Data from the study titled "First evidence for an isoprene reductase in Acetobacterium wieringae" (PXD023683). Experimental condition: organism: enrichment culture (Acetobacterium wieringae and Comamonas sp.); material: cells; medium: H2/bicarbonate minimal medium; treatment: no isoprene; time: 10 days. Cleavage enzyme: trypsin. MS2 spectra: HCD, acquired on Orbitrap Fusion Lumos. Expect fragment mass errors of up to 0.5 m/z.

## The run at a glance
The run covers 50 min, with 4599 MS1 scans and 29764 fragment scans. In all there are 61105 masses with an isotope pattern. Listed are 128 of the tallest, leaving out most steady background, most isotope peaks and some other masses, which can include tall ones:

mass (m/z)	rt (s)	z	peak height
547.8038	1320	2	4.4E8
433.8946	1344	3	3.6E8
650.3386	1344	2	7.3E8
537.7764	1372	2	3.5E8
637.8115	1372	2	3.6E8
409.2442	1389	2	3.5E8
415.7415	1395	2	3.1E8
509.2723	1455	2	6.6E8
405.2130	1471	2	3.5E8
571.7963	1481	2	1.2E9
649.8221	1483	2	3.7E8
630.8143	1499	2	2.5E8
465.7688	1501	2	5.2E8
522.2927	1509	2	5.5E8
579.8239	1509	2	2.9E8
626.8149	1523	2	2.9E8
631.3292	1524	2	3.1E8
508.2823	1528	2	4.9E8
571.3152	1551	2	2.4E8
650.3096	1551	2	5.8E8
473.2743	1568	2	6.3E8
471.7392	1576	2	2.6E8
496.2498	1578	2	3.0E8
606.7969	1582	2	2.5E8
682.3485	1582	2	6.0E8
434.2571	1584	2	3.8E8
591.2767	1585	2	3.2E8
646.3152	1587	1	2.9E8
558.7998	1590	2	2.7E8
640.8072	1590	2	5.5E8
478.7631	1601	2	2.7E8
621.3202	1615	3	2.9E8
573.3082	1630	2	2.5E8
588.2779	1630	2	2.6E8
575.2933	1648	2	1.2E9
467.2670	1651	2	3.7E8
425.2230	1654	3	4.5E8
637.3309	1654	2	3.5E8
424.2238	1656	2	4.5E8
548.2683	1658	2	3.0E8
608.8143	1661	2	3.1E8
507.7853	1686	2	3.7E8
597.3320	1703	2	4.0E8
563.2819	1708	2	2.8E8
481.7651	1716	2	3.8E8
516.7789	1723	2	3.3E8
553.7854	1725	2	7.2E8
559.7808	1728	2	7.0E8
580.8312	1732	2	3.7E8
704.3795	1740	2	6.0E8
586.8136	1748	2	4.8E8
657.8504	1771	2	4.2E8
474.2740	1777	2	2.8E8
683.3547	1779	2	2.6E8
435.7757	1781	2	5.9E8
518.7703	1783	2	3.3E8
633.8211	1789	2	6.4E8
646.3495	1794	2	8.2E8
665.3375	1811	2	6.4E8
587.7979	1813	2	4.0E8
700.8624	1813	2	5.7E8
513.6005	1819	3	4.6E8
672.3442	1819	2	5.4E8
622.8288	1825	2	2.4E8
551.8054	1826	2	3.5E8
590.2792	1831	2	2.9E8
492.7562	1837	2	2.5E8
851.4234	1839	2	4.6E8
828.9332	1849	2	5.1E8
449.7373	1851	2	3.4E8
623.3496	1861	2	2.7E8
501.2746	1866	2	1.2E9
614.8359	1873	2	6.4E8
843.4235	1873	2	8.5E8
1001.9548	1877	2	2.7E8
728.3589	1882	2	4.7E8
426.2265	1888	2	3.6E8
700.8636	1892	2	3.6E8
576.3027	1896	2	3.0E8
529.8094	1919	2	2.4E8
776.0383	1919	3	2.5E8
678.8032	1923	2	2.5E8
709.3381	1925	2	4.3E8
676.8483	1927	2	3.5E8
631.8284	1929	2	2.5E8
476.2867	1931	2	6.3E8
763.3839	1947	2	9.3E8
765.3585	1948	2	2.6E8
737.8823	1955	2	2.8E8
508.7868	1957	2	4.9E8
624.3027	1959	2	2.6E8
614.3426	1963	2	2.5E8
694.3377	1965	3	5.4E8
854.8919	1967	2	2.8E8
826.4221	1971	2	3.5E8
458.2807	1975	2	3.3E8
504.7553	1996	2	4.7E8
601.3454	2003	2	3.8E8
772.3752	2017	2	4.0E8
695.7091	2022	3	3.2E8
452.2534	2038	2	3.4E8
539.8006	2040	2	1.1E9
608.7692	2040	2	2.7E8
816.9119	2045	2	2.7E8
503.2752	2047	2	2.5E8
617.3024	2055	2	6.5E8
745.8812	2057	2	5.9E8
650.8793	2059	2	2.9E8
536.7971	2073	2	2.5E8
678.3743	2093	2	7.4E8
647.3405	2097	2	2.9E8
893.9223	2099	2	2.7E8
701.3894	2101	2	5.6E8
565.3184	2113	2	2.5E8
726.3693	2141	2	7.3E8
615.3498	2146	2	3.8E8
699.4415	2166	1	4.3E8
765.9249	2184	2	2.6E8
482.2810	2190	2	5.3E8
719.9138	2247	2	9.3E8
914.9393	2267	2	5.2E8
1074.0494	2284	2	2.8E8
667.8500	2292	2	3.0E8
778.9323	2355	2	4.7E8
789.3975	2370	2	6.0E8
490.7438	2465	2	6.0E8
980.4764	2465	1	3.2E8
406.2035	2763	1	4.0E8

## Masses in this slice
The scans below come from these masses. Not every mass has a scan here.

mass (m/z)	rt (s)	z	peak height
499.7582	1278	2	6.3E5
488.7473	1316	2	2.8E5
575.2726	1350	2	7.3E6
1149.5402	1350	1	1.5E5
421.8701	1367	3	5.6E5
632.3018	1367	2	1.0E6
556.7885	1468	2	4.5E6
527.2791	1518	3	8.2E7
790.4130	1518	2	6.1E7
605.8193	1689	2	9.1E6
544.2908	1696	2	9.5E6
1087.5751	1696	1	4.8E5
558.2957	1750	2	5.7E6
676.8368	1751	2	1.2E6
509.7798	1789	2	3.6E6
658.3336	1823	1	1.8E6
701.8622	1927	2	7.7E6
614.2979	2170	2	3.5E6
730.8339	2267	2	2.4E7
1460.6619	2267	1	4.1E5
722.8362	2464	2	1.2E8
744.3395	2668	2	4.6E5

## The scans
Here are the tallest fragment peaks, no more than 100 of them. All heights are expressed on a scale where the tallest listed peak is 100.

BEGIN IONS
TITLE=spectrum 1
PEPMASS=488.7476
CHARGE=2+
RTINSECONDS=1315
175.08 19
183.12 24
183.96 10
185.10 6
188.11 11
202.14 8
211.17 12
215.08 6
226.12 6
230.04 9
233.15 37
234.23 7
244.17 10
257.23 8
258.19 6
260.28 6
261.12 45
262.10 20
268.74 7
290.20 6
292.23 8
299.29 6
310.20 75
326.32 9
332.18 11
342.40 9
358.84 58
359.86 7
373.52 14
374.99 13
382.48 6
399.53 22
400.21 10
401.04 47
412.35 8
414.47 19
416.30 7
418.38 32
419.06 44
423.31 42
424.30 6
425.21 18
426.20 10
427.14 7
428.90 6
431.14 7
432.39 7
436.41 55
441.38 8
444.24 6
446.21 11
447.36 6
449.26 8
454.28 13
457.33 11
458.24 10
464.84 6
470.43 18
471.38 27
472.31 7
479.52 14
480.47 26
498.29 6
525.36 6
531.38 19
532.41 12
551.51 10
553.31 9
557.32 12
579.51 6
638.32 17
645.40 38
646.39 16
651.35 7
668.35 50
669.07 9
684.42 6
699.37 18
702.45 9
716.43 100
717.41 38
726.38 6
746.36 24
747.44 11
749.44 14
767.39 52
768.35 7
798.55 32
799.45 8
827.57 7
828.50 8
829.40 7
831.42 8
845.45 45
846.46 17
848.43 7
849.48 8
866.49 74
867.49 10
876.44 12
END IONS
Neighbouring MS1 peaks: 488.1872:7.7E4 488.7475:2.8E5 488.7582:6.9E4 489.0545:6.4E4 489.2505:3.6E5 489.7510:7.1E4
Suggested sequence: MEANIKDR
Conf.: high
Matched peaks:
mz,ion
175.08,y1+
233.15,a2+
261.12,b2+
290.20,y2+
332.18,b3+
358.84,y6++
400.21,y3-H2O+
418.38,y3+
423.31,y7++
446.21,b4+
531.38,y4+
645.40,y5+
646.39,y5+ 13C
699.37,y6-NH3+
716.43,y6+
717.41,y6+ 13C
828.50,y7-NH3+
845.45,y7+
846.46,y7+ 13C

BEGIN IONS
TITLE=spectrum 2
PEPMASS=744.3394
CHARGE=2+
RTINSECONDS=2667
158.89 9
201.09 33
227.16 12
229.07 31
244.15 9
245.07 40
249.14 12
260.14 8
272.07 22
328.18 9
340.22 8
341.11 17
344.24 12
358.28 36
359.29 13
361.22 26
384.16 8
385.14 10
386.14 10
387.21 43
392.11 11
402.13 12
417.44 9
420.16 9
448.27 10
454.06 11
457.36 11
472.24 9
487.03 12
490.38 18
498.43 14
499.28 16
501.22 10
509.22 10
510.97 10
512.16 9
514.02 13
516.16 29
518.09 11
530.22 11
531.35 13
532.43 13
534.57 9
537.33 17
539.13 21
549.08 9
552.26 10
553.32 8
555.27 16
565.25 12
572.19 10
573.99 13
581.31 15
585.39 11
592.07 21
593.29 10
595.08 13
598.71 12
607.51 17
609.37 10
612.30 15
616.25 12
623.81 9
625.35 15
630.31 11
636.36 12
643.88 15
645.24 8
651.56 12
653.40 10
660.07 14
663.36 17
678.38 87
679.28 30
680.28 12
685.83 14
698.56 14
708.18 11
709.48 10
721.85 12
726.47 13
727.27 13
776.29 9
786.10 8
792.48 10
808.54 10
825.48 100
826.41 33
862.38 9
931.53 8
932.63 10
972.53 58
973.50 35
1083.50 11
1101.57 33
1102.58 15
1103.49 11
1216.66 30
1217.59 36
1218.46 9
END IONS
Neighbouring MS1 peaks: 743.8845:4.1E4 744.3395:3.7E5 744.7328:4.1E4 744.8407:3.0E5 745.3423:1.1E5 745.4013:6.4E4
Suggested sequence: (+43.01)-DIDEFFGMETLK
Conf.: high
Matched peaks:
mz,ion
158.89,b1+
244.15,a2+
260.14,y2+
272.07,b2+
344.24,y3-NH3+
361.22,y3+
387.21,b3+
487.03,y8++
490.38,y4+
516.16,b4+
645.24,b5-H2O+
663.36,b5+
678.38,y6+
679.28,y6+ 13C
825.48,y7+
826.41,y7+ 13C
972.53,y8+
973.50,y8+ 13C
1101.57,y9+
1102.58,y9+ 13C
1216.66,y10+

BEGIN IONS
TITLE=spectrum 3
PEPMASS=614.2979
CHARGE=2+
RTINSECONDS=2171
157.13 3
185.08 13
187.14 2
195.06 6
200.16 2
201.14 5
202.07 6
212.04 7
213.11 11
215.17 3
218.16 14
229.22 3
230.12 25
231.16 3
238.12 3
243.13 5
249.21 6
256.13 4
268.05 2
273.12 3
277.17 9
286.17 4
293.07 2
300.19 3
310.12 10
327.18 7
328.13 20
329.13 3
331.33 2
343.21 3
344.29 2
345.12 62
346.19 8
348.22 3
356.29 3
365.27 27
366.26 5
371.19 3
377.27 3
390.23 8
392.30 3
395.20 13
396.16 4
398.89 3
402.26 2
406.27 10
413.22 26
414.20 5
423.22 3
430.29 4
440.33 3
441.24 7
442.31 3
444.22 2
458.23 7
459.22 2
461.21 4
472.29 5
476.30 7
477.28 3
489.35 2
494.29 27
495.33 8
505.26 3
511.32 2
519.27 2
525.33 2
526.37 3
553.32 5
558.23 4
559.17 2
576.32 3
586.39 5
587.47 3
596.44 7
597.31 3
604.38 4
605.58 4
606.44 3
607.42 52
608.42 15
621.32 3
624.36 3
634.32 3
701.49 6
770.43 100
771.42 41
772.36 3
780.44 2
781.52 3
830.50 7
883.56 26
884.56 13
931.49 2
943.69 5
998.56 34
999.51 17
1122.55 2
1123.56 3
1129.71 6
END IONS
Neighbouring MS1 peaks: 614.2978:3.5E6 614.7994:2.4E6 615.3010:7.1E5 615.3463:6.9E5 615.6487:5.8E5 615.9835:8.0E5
Suggested sequence: DNDLYLEFAK
Conf.: very high
Matched peaks:
mz,ion
200.16,y2-H2O+
201.14,y2-NH3+
202.07,a2+
212.04,b2-H2O+
213.11,b2-NH3+
218.16,y2+
230.12,b2+
327.18,b3-H2O+
328.13,b3-NH3+
345.12,b3+
348.22,y3-NH3+
365.27,y3+
366.26,y3+ 13C
430.29,a4+
441.24,b4-NH3+
458.23,b4+
459.22,b4+ 13C
476.30,y4-H2O+
494.29,y4+
495.33,y4+ 13C
607.42,y5+
608.42,y5+ 13C
621.32,b5+
770.43,y6+
771.42,y6+ 13C
883.56,y7+
884.56,y7+ 13C
998.56,y8+
999.51,y8+ 13C

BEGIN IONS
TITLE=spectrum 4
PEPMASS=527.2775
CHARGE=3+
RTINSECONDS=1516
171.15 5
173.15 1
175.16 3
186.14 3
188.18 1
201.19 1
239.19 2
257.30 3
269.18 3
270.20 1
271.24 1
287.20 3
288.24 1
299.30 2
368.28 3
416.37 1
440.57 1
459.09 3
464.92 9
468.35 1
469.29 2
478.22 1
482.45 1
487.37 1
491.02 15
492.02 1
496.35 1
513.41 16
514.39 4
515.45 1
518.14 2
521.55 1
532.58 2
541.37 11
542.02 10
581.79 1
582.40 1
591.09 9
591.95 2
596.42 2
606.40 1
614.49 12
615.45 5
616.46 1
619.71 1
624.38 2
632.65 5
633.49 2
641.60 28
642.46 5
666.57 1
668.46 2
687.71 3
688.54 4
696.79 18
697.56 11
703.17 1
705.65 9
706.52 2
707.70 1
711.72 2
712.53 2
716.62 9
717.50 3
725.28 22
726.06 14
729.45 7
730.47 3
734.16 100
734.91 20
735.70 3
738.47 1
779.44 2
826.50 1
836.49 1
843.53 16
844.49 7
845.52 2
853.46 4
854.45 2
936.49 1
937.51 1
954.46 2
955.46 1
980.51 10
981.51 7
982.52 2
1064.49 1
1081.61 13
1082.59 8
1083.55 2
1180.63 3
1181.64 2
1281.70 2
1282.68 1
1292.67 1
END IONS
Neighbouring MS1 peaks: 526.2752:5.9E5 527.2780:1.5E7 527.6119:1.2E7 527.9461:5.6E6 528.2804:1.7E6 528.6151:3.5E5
Suggested sequence: IGQTVTHNDTPQIR
Conf.: very high
Matched peaks:
mz,ion
171.15,b2+
175.16,y1+
257.30,y4++
299.30,b3+
464.92,y12-H2O+++ or y12-NH3+++
491.02,y8++
513.41,y4+
514.39,y4+ 13C
541.37,y9++
591.09,y10++
614.49,y5+
615.45,y5+ 13C
641.60,y11++
705.65,y12++
725.28,y13-H2O++ or y13-NH3++
729.45,y6+
730.47,y6+ 13C
734.16,y13++
843.53,y7+
844.49,y7+ 13C
980.51,y8+
981.51,y8+ 13C
1081.61,y9+
1082.59,y9+ 13C
1180.63,y10+
1181.64,y10+ 13C

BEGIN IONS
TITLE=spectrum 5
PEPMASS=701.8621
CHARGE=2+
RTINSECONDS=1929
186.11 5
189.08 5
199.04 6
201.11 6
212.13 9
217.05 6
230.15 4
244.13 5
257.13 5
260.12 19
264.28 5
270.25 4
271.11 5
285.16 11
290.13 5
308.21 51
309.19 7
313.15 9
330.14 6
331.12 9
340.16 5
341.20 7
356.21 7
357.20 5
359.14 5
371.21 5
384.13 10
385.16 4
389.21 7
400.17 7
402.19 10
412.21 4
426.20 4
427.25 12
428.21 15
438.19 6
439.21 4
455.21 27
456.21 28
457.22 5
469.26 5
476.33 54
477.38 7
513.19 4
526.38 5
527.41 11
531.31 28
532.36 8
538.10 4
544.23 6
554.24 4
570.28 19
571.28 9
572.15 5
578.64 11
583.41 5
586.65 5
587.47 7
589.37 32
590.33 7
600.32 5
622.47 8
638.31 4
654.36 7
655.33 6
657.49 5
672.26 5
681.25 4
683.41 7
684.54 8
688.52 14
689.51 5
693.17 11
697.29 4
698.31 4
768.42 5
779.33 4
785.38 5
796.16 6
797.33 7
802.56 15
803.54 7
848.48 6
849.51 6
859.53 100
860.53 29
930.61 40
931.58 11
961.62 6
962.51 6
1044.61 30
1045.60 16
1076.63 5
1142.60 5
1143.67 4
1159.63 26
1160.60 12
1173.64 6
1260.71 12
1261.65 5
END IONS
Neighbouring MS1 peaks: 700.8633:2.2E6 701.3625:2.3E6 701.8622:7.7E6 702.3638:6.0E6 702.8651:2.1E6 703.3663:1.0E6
Suggested sequence: AATDNAGNVISELK
Conf.: very high
Matched peaks:
mz,ion
244.13,b3+
260.12,y2+
331.12,a4+
341.20,b4-H2O+
359.14,b4+
389.21,y3+
455.21,b5-H2O+
456.21,b5-NH3+
457.22,b5-NH3+ 13C
476.33,y4+
477.38,y4+ 13C
527.41,b6-NH3+
544.23,b6+
589.37,y5+
590.33,y5+ 13C
688.52,y6+
689.51,y6+ 13C
693.17,p-H2O++
697.29,b8-H2O+
698.31,b8-NH3+
797.33,b9-NH3+
802.56,y7+
803.54,y7+ 13C
859.53,y8+
860.53,y8+ 13C
930.61,y9+
931.58,y9+ 13C
1044.61,y10+
1045.60,y10+ 13C
1142.60,y11-NH3+
1159.63,y11+
1160.60,y11+ 13C
1260.71,y12+
1261.65,y12+ 13C

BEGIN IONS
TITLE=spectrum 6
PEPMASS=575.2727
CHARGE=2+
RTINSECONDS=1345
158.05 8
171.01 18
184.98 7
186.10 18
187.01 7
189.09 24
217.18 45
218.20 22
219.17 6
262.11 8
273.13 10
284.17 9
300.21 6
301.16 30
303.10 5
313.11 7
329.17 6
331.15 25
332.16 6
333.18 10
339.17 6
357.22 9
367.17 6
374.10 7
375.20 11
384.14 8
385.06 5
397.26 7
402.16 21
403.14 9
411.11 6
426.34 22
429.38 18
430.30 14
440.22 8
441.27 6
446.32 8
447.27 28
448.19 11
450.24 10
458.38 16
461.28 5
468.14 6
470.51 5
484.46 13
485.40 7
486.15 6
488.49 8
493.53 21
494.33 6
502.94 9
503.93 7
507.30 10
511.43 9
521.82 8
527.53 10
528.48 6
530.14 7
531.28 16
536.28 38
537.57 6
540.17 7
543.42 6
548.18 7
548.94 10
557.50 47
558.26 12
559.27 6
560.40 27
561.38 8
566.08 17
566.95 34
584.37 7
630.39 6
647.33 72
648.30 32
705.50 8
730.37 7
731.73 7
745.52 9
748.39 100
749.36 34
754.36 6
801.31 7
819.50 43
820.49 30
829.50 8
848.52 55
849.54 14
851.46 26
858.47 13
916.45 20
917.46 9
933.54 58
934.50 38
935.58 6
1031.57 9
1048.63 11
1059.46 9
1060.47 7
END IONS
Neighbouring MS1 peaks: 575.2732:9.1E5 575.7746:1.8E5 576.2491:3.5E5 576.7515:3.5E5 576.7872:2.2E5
Suggested sequence: TDNATSLNDAK
Conf.: very high
Matched peaks:
mz,ion
189.09,a2+
217.18,b2+
218.20,y2+
303.10,a3+
313.11,b3-H2O+
331.15,b3+
333.18,y3+
384.14,b4-H2O+
402.16,b4+
447.27,y4+
448.19,y4+ 13C
543.42,y5-NH3+
560.40,y5+
561.38,y5+ 13C
630.39,y6-NH3+
647.33,y6+
648.30,y6+ 13C
730.37,y7-H2O+
748.39,y7+
749.36,y7+ 13C
819.50,y8+
916.45,y9-NH3+
917.46,y9-NH3+ 13C
933.54,y9+
934.50,y9+ 13C
1048.63,y10+

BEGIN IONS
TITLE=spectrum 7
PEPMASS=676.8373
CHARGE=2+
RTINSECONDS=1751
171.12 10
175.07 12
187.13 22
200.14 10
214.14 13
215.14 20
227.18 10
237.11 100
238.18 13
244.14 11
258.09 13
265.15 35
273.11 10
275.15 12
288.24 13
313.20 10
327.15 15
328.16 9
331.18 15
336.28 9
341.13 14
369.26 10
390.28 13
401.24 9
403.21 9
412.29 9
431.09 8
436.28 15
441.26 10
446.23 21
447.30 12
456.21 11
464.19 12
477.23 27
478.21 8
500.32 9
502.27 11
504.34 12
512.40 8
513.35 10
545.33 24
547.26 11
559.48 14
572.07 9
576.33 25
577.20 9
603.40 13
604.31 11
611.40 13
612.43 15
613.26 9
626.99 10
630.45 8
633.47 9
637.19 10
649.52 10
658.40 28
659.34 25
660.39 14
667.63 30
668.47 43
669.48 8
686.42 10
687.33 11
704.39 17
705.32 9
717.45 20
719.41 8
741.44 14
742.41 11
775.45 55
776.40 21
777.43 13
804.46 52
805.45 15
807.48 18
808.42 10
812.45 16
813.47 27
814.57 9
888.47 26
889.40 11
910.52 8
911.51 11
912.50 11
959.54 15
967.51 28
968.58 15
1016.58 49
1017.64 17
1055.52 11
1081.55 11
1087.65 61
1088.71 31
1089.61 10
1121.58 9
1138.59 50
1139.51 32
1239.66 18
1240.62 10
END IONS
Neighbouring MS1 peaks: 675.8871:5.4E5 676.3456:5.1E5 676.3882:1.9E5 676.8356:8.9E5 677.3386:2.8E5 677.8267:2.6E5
Suggested sequence: ITGNYSGDVDALK
Conf.: very high
Matched peaks:
mz,ion
187.13,a2+
215.14,b2+
244.14,a3+
331.18,y3+
369.26,b4-NH3+
446.23,y4+
545.33,y5+
660.39,y6+
717.45,y7+
804.46,y8+
805.45,y8+ 13C
967.51,y9+
968.58,y9+ 13C
1081.55,y10+
1121.58,y11-NH3+
1138.59,y11+
1139.51,y11+ 13C
1239.66,y12+
1240.62,y12+ 13C

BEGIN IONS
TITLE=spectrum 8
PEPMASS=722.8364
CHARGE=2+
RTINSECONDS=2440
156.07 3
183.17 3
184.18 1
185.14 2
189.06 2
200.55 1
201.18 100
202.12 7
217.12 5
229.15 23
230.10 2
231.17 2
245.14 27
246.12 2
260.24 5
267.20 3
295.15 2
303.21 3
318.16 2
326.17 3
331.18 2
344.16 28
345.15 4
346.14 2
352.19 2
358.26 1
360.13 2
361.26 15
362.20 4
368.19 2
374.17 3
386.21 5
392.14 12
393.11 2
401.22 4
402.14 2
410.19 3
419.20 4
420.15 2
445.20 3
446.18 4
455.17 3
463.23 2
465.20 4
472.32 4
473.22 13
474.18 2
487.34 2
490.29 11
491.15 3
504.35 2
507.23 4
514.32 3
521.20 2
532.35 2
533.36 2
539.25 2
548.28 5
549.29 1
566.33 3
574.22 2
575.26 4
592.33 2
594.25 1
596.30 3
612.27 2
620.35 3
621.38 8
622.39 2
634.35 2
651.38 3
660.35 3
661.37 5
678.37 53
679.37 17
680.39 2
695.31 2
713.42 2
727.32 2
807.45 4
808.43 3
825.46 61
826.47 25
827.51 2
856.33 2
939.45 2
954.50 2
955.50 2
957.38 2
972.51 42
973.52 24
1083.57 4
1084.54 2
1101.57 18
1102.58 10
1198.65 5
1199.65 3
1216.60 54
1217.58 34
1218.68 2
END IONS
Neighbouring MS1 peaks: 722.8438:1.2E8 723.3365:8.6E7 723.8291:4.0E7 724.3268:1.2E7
Relative to scan 2, this peptide measures about 43.01 Da lighter. The peaks in common include scan 2's y2+, y3+, y4+, y6+, y7+, y8+, y9+ and y10+. Shifted by that mass: that scan's b2+ to 229.15, b3+ to 344.16, b4+ to 473.22, b5+ to 620.35.
Suggested sequence: DIDEFFGMETLK
Conf.: very high
Matched peaks:
mz,ion
201.18,a2+
229.15,b2+
260.24,y2+
326.17,b3-H2O+
344.16,b3+
361.26,y3+
362.20,y3+ 13C
445.20,a4+
455.17,b4-H2O+
472.32,y4-H2O+
473.22,b4+
474.18,b4+ 13C
490.29,y4+
491.15,y4+ 13C
592.33,a5+
620.35,b5+
621.38,y5+
622.39,y5+ 13C
660.35,y6-H2O+
661.37,y6-NH3+
678.37,y6+
679.37,y6+ 13C
807.45,y7-H2O+
825.46,y7+
826.47,y7+ 13C
954.50,y8-H2O+
972.51,y8+
973.52,y8+ 13C
1083.57,y9-H2O+
1101.57,y9+
1102.58,y9+ 13C
1198.65,y10-H2O+
1216.60,y10+
1217.58,y10+ 13C

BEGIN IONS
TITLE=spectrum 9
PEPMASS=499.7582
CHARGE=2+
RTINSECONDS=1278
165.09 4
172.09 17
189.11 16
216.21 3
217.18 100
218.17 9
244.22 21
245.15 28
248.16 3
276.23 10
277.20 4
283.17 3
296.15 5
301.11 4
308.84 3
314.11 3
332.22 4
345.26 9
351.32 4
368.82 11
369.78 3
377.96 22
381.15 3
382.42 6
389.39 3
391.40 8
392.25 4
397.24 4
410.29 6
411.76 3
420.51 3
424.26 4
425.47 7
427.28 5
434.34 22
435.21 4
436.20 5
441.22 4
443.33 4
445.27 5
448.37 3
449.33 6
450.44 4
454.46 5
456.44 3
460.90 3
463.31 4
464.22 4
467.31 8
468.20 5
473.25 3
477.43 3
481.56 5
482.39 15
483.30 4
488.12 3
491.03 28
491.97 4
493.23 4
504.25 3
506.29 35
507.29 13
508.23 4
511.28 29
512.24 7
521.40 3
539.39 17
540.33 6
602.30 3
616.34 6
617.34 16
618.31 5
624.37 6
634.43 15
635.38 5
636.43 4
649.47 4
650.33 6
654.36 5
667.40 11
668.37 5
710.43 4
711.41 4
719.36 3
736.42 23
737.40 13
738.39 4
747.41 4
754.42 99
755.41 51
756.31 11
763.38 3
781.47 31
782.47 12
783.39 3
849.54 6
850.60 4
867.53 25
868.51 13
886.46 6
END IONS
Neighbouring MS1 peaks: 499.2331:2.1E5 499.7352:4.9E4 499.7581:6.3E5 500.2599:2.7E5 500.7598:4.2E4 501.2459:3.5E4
Suggested sequence: MLSQGHTPK
Conf.: very high
Matched peaks:
mz,ion
217.18,a2+
244.22,y2+
245.15,b2+
314.11,b3-H2O+
332.22,b3+
345.26,y3+
377.96,y7++
434.34,y8++
443.33,b4-NH3+
482.39,y4+
483.30,y4+ 13C
491.03,p-H2O++
539.39,y5+
540.33,y5+ 13C
650.33,y6-NH3+
654.36,b6+
667.40,y6+
668.37,y6+ 13C
736.42,y7-H2O+
754.42,y7+
849.54,y8-H2O+
850.60,y8-H2O+ 13C
867.53,y8+
868.51,y8+ 13C

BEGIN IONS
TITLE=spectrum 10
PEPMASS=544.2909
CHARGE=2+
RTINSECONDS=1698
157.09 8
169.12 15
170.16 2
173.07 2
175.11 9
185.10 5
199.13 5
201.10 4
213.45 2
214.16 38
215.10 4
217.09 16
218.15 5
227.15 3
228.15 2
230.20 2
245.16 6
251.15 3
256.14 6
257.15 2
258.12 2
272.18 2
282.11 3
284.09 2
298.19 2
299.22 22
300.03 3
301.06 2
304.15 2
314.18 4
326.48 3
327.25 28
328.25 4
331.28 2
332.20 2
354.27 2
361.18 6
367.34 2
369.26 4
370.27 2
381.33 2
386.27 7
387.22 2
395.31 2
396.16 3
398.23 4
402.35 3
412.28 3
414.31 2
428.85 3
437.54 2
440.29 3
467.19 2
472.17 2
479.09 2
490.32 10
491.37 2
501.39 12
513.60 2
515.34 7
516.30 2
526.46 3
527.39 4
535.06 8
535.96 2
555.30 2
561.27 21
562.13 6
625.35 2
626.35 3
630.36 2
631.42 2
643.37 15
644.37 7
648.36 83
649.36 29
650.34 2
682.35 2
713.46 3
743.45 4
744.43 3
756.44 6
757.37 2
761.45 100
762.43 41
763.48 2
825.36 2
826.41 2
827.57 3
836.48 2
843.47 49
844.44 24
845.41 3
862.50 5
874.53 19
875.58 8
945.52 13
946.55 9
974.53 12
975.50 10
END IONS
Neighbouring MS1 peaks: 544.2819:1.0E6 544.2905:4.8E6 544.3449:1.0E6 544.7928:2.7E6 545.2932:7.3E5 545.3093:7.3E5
Suggested sequence: AAAILSAEADR
Conf.: very high
Matched peaks:
mz,ion
157.09,y1-H2O+
175.11,y1+
214.16,b3+
299.22,a4+
327.25,b4+
361.18,y3+
440.29,b5+
490.32,y4+
491.37,y4+ 13C
527.39,b6+
561.27,y5+
562.13,y5+ 13C
648.36,y6+
649.36,y6+ 13C
743.45,y7-H2O+
761.45,y7+
762.43,y7+ 13C
874.53,y8+
875.58,y8+ 13C
945.52,y9+
946.55,y9+ 13C

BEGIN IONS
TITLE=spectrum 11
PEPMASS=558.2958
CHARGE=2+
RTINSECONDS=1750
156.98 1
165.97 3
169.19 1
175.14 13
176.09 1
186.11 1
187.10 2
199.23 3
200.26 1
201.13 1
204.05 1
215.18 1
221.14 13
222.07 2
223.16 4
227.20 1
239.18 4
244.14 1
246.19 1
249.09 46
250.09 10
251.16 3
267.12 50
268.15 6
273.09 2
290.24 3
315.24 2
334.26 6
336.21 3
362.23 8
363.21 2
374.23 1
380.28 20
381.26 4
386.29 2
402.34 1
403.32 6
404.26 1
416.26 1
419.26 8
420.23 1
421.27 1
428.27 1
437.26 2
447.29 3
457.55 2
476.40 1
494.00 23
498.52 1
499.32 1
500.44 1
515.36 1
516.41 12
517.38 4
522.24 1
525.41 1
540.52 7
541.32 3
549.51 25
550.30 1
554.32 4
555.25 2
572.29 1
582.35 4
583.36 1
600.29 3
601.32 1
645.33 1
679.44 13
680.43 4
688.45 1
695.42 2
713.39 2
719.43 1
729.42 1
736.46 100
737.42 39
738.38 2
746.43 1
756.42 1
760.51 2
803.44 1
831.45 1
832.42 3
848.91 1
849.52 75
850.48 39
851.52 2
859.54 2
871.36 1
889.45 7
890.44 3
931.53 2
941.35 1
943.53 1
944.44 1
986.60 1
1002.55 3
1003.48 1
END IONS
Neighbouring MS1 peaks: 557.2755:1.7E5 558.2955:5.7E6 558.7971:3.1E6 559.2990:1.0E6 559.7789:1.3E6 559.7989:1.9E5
Suggested sequence: EHIGYIIDR
Conf.: very high
Matched peaks:
mz,ion
175.14,y1+
239.18,a2+
249.09,b2-H2O+
267.12,b2+
273.09,y2-NH3+
290.24,y2+
362.23,b3-H2O+
380.28,b3+
381.26,b3+ 13C
386.29,y3-NH3+
403.32,y3+
404.26,y3+ 13C
419.26,b4-H2O+
420.23,b4-H2O+ 13C
437.26,b4+
494.00,y8++
516.41,y4+
517.38,y4+ 13C
549.51,p-H2O++
582.35,b5-H2O+
583.36,b5-H2O+ 13C
600.29,b5+
601.32,b5+ 13C
679.44,y5+
680.43,y5+ 13C
736.46,y6+
737.42,y6+ 13C
832.42,y7-NH3+
849.52,y7+
850.48,y7+ 13C

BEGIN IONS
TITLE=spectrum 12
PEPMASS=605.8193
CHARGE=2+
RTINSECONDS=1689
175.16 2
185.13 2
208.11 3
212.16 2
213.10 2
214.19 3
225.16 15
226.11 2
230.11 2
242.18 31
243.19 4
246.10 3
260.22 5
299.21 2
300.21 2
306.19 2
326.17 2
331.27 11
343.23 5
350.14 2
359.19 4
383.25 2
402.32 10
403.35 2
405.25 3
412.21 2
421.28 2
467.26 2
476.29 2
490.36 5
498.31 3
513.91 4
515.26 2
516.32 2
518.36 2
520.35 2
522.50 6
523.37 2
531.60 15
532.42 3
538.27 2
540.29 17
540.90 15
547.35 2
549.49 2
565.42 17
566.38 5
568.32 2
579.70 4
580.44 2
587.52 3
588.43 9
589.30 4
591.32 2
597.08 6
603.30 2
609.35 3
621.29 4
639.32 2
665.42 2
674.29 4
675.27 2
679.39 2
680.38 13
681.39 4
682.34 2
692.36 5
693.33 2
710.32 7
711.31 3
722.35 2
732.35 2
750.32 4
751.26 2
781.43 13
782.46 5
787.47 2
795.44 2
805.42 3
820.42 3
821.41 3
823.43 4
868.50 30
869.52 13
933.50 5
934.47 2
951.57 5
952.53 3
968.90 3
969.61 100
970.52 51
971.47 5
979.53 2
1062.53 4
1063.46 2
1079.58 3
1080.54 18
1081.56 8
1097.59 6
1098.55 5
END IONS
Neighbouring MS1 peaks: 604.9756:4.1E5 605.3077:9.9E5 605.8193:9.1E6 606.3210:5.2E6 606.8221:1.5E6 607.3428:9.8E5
Suggested sequence: IKTSTDYAALQ
Conf.: very high
Matched peaks:
mz,ion
214.19,a2+
225.16,b2-NH3+
242.18,b2+ or y2-H2O+
260.22,y2+
331.27,y3+
343.23,b3+
402.32,y4+
403.35,y4+ 13C
540.29,y10-H2O++
565.42,y5+
566.38,y5+ 13C
680.38,y6+
681.39,y6+ 13C
781.43,y7+
782.46,y7+ 13C
868.50,y8+
869.52,y8+ 13C
933.50,b9-H2O+
969.61,y9+
970.52,y9+ 13C
1079.58,y10-H2O+
1080.54,y10-NH3+
1081.56,y10-NH3+ 13C
1097.59,y10+
1098.55,y10+ 13C

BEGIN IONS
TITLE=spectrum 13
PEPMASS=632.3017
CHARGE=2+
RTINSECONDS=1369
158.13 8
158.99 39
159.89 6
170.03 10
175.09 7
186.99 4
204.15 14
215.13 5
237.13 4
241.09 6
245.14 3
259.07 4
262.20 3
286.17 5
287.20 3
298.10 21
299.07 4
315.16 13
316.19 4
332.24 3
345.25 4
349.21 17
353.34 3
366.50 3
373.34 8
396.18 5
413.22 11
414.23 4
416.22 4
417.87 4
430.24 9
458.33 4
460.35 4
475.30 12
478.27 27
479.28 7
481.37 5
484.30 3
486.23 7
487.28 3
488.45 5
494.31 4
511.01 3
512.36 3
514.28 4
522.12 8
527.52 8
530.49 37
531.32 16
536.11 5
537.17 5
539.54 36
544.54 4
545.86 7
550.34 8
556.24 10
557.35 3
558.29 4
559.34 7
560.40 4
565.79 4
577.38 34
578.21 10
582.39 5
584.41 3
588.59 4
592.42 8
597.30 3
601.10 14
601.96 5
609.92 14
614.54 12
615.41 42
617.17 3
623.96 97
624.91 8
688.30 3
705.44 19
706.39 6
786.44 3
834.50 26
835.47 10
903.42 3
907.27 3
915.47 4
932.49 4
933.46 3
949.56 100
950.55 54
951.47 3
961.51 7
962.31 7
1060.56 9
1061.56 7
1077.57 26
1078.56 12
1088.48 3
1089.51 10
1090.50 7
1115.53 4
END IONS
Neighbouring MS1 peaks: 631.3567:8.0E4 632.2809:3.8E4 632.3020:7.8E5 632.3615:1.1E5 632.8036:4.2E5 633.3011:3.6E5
Suggested sequence: WQDEKVESSR
Conf.: very high
Matched peaks:
mz,ion
158.13,y1-NH3+
175.09,y1+
245.14,y2-NH3+
262.20,y2+
298.10,b2-NH3+
315.16,b2+
332.24,y3-NH3+
349.21,y3+
413.22,b3-NH3+
414.23,b3-NH3+ 13C
430.24,b3+
460.35,y4-H2O+
475.30,y8++
478.27,y4+
479.28,y4+ 13C
530.49,y9-H2O++
539.54,y9++
577.38,y5+
578.21,y5+ 13C
705.44,y6+
706.39,y6+ 13C
786.44,b6+
834.50,y7+
835.47,y7+ 13C
915.47,b7+
932.49,y8-NH3+
949.56,y8+
950.55,y8+ 13C
1060.56,y9-NH3+
1077.57,y9+
1078.56,y9+ 13C
1089.51,b9+
1090.50,b9+ 13C

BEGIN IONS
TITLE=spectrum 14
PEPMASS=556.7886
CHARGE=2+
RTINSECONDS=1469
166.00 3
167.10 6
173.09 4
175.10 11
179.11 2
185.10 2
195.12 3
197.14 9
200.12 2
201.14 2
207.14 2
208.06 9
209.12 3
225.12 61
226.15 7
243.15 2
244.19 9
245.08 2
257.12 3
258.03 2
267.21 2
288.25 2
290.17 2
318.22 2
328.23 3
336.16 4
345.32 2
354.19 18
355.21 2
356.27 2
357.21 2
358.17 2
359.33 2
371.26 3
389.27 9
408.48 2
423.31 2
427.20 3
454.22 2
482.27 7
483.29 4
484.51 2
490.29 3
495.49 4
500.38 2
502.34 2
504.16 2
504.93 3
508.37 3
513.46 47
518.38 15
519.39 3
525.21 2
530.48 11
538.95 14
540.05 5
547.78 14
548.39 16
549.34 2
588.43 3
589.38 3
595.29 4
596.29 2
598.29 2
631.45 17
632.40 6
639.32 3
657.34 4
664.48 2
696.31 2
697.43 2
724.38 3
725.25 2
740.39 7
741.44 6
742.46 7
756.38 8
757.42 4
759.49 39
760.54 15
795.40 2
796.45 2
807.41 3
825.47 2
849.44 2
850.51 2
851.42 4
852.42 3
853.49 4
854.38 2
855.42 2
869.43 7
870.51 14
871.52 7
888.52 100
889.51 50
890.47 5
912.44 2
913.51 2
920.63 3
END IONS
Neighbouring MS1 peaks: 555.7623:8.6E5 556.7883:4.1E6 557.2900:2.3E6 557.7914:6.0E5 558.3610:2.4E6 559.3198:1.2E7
Suggested sequence: SHEQLETIR
Conf.: very high
Matched peaks:
mz,ion
175.10,y1+
197.14,a2+
207.14,b2-H2O+
225.12,b2+
288.25,y2+
336.16,b3-H2O+
354.19,b3+
355.21,b3+ 13C
389.27,y3+
454.22,a4+
482.27,b4+
513.46,y8++
518.38,y4+
519.39,y4+ 13C
547.78,p-H2O++
595.29,b5+
596.29,b5+ 13C
631.45,y5+
632.40,y5+ 13C
724.38,b6+
742.46,y6-NH3+
759.49,y6+
760.54,y6+ 13C
807.41,b7-H2O+
870.51,y7-H2O+
888.52,y7+
889.51,y7+ 13C

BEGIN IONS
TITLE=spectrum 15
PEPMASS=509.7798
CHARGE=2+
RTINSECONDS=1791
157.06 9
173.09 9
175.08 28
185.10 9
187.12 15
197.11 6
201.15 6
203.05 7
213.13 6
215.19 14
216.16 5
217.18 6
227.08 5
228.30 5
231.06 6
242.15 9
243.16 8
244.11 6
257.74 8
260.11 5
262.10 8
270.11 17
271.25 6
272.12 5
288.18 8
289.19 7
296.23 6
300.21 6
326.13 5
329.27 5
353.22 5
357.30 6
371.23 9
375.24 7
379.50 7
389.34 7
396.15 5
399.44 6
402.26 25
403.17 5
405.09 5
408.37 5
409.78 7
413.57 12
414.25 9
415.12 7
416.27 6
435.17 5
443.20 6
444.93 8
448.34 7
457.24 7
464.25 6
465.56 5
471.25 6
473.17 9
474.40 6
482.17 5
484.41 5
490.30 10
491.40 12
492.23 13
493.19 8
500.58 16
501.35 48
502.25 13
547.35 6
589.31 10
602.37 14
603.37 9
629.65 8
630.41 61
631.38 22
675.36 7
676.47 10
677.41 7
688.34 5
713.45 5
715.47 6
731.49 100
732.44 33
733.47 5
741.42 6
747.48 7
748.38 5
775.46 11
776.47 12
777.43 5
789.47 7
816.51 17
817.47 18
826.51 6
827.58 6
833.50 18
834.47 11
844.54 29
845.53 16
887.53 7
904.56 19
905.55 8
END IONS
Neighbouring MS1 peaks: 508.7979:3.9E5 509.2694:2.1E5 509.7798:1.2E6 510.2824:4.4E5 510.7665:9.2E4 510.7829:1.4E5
Suggested sequence: SSLTEVINR
Conf.: very high
Matched peaks:
mz,ion
157.06,b2-H2O+
175.08,b2+ or y1+
260.11,a3+
270.11,b3-H2O+
288.18,b3+
289.19,y2+
371.23,b4-H2O+
389.34,b4+
402.26,y3+
403.17,y3+ 13C
490.30,a5+
501.35,y4+
502.25,y4+ 13C
589.31,a6+
630.41,y5+
631.38,y5+ 13C
731.49,y6+
732.44,y6+ 13C
816.51,a8+
844.54,y7+
845.53,y7+ 13C

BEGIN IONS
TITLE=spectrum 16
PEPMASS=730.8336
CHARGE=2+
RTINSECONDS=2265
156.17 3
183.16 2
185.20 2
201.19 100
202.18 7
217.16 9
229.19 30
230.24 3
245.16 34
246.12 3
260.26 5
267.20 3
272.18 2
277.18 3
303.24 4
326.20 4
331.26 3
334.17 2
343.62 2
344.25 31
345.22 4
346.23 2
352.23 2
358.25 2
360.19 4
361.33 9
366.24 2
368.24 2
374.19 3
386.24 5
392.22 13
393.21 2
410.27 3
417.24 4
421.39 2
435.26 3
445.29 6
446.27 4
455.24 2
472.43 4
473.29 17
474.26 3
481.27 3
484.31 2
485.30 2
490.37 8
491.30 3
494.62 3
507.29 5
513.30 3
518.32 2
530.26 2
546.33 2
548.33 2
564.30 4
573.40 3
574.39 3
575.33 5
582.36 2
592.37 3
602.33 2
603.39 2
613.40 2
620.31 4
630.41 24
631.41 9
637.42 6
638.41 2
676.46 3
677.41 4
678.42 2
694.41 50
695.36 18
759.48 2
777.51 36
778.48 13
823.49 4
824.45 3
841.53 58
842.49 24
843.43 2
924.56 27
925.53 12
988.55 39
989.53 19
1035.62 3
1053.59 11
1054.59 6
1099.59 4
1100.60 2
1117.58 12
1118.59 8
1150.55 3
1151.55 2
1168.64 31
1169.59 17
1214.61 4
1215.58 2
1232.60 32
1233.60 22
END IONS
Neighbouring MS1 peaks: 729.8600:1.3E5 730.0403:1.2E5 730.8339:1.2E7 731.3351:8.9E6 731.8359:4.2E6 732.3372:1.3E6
Against scan 8, this peptide measures about 15.99 Da heavier. Shared peaks include that scan's b2+, b3+, b4+, b5+, y2+, y3+ and y4+. Moved by the same mass: that scan's y5+ to 637.42, y6+ to 694.41, y7+ to 841.53, y8+ to 988.55, y9+ to 1117.58.
Suggested sequence: DIDEFFGM(+15.99)ETLK
Conf.: very high
Matched peaks:
mz,ion
201.19,a2+
229.19,b2+
260.26,y2+
326.20,b3-H2O+
344.25,b3+
361.33,y3+
445.29,a4+
455.24,b4-H2O+
472.43,y4-H2O+
473.29,b4+
474.26,b4+ 13C
490.37,y4+
491.30,y4+ 13C
592.37,a5+
602.33,b5-H2O+
620.31,b5+
637.42,y5+
638.41,y5+ 13C
676.46,y6-H2O+
677.41,y6-NH3+
678.42,y6-NH3+ 13C
694.41,y6+
695.36,y6+ 13C
823.49,y7-H2O+
841.53,y7+
842.49,y7+ 13C
988.55,y8+
989.53,y8+ 13C
1099.59,y9-H2O+
1117.58,y9+
1118.59,y9+ 13C
1214.61,y10-H2O+
1232.60,y10+
1233.60,y10+ 13C

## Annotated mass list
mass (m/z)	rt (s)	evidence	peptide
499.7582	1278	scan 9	MLSQGHTPK
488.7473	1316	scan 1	MEANIKDR
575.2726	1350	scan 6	TDNATSLNDAK
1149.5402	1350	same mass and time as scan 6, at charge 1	TDNATSLNDAK
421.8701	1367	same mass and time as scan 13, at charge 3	WQDEKVESSR
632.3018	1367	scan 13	WQDEKVESSR
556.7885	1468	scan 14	SHEQLETIR
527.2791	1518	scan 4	IGQTVTHNDTPQIR
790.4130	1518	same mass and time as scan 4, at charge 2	IGQTVTHNDTPQIR
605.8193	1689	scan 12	IKTSTDYAALQ
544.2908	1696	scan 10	AAAILSAEADR
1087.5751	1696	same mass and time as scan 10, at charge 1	AAAILSAEADR
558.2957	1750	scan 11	EHIGYIIDR
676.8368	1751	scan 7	ITGNYSGDVDALK
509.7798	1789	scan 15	SSLTEVINR
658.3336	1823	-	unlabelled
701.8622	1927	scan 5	AATDNAGNVISELK
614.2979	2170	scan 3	DNDLYLEFAK
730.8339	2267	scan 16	DIDEFFGM(+15.99)ETLK
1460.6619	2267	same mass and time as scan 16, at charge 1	DIDEFFGM(+15.99)ETLK
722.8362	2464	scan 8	DIDEFFGMETLK
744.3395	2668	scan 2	(+43.01)-DIDEFFGMETLK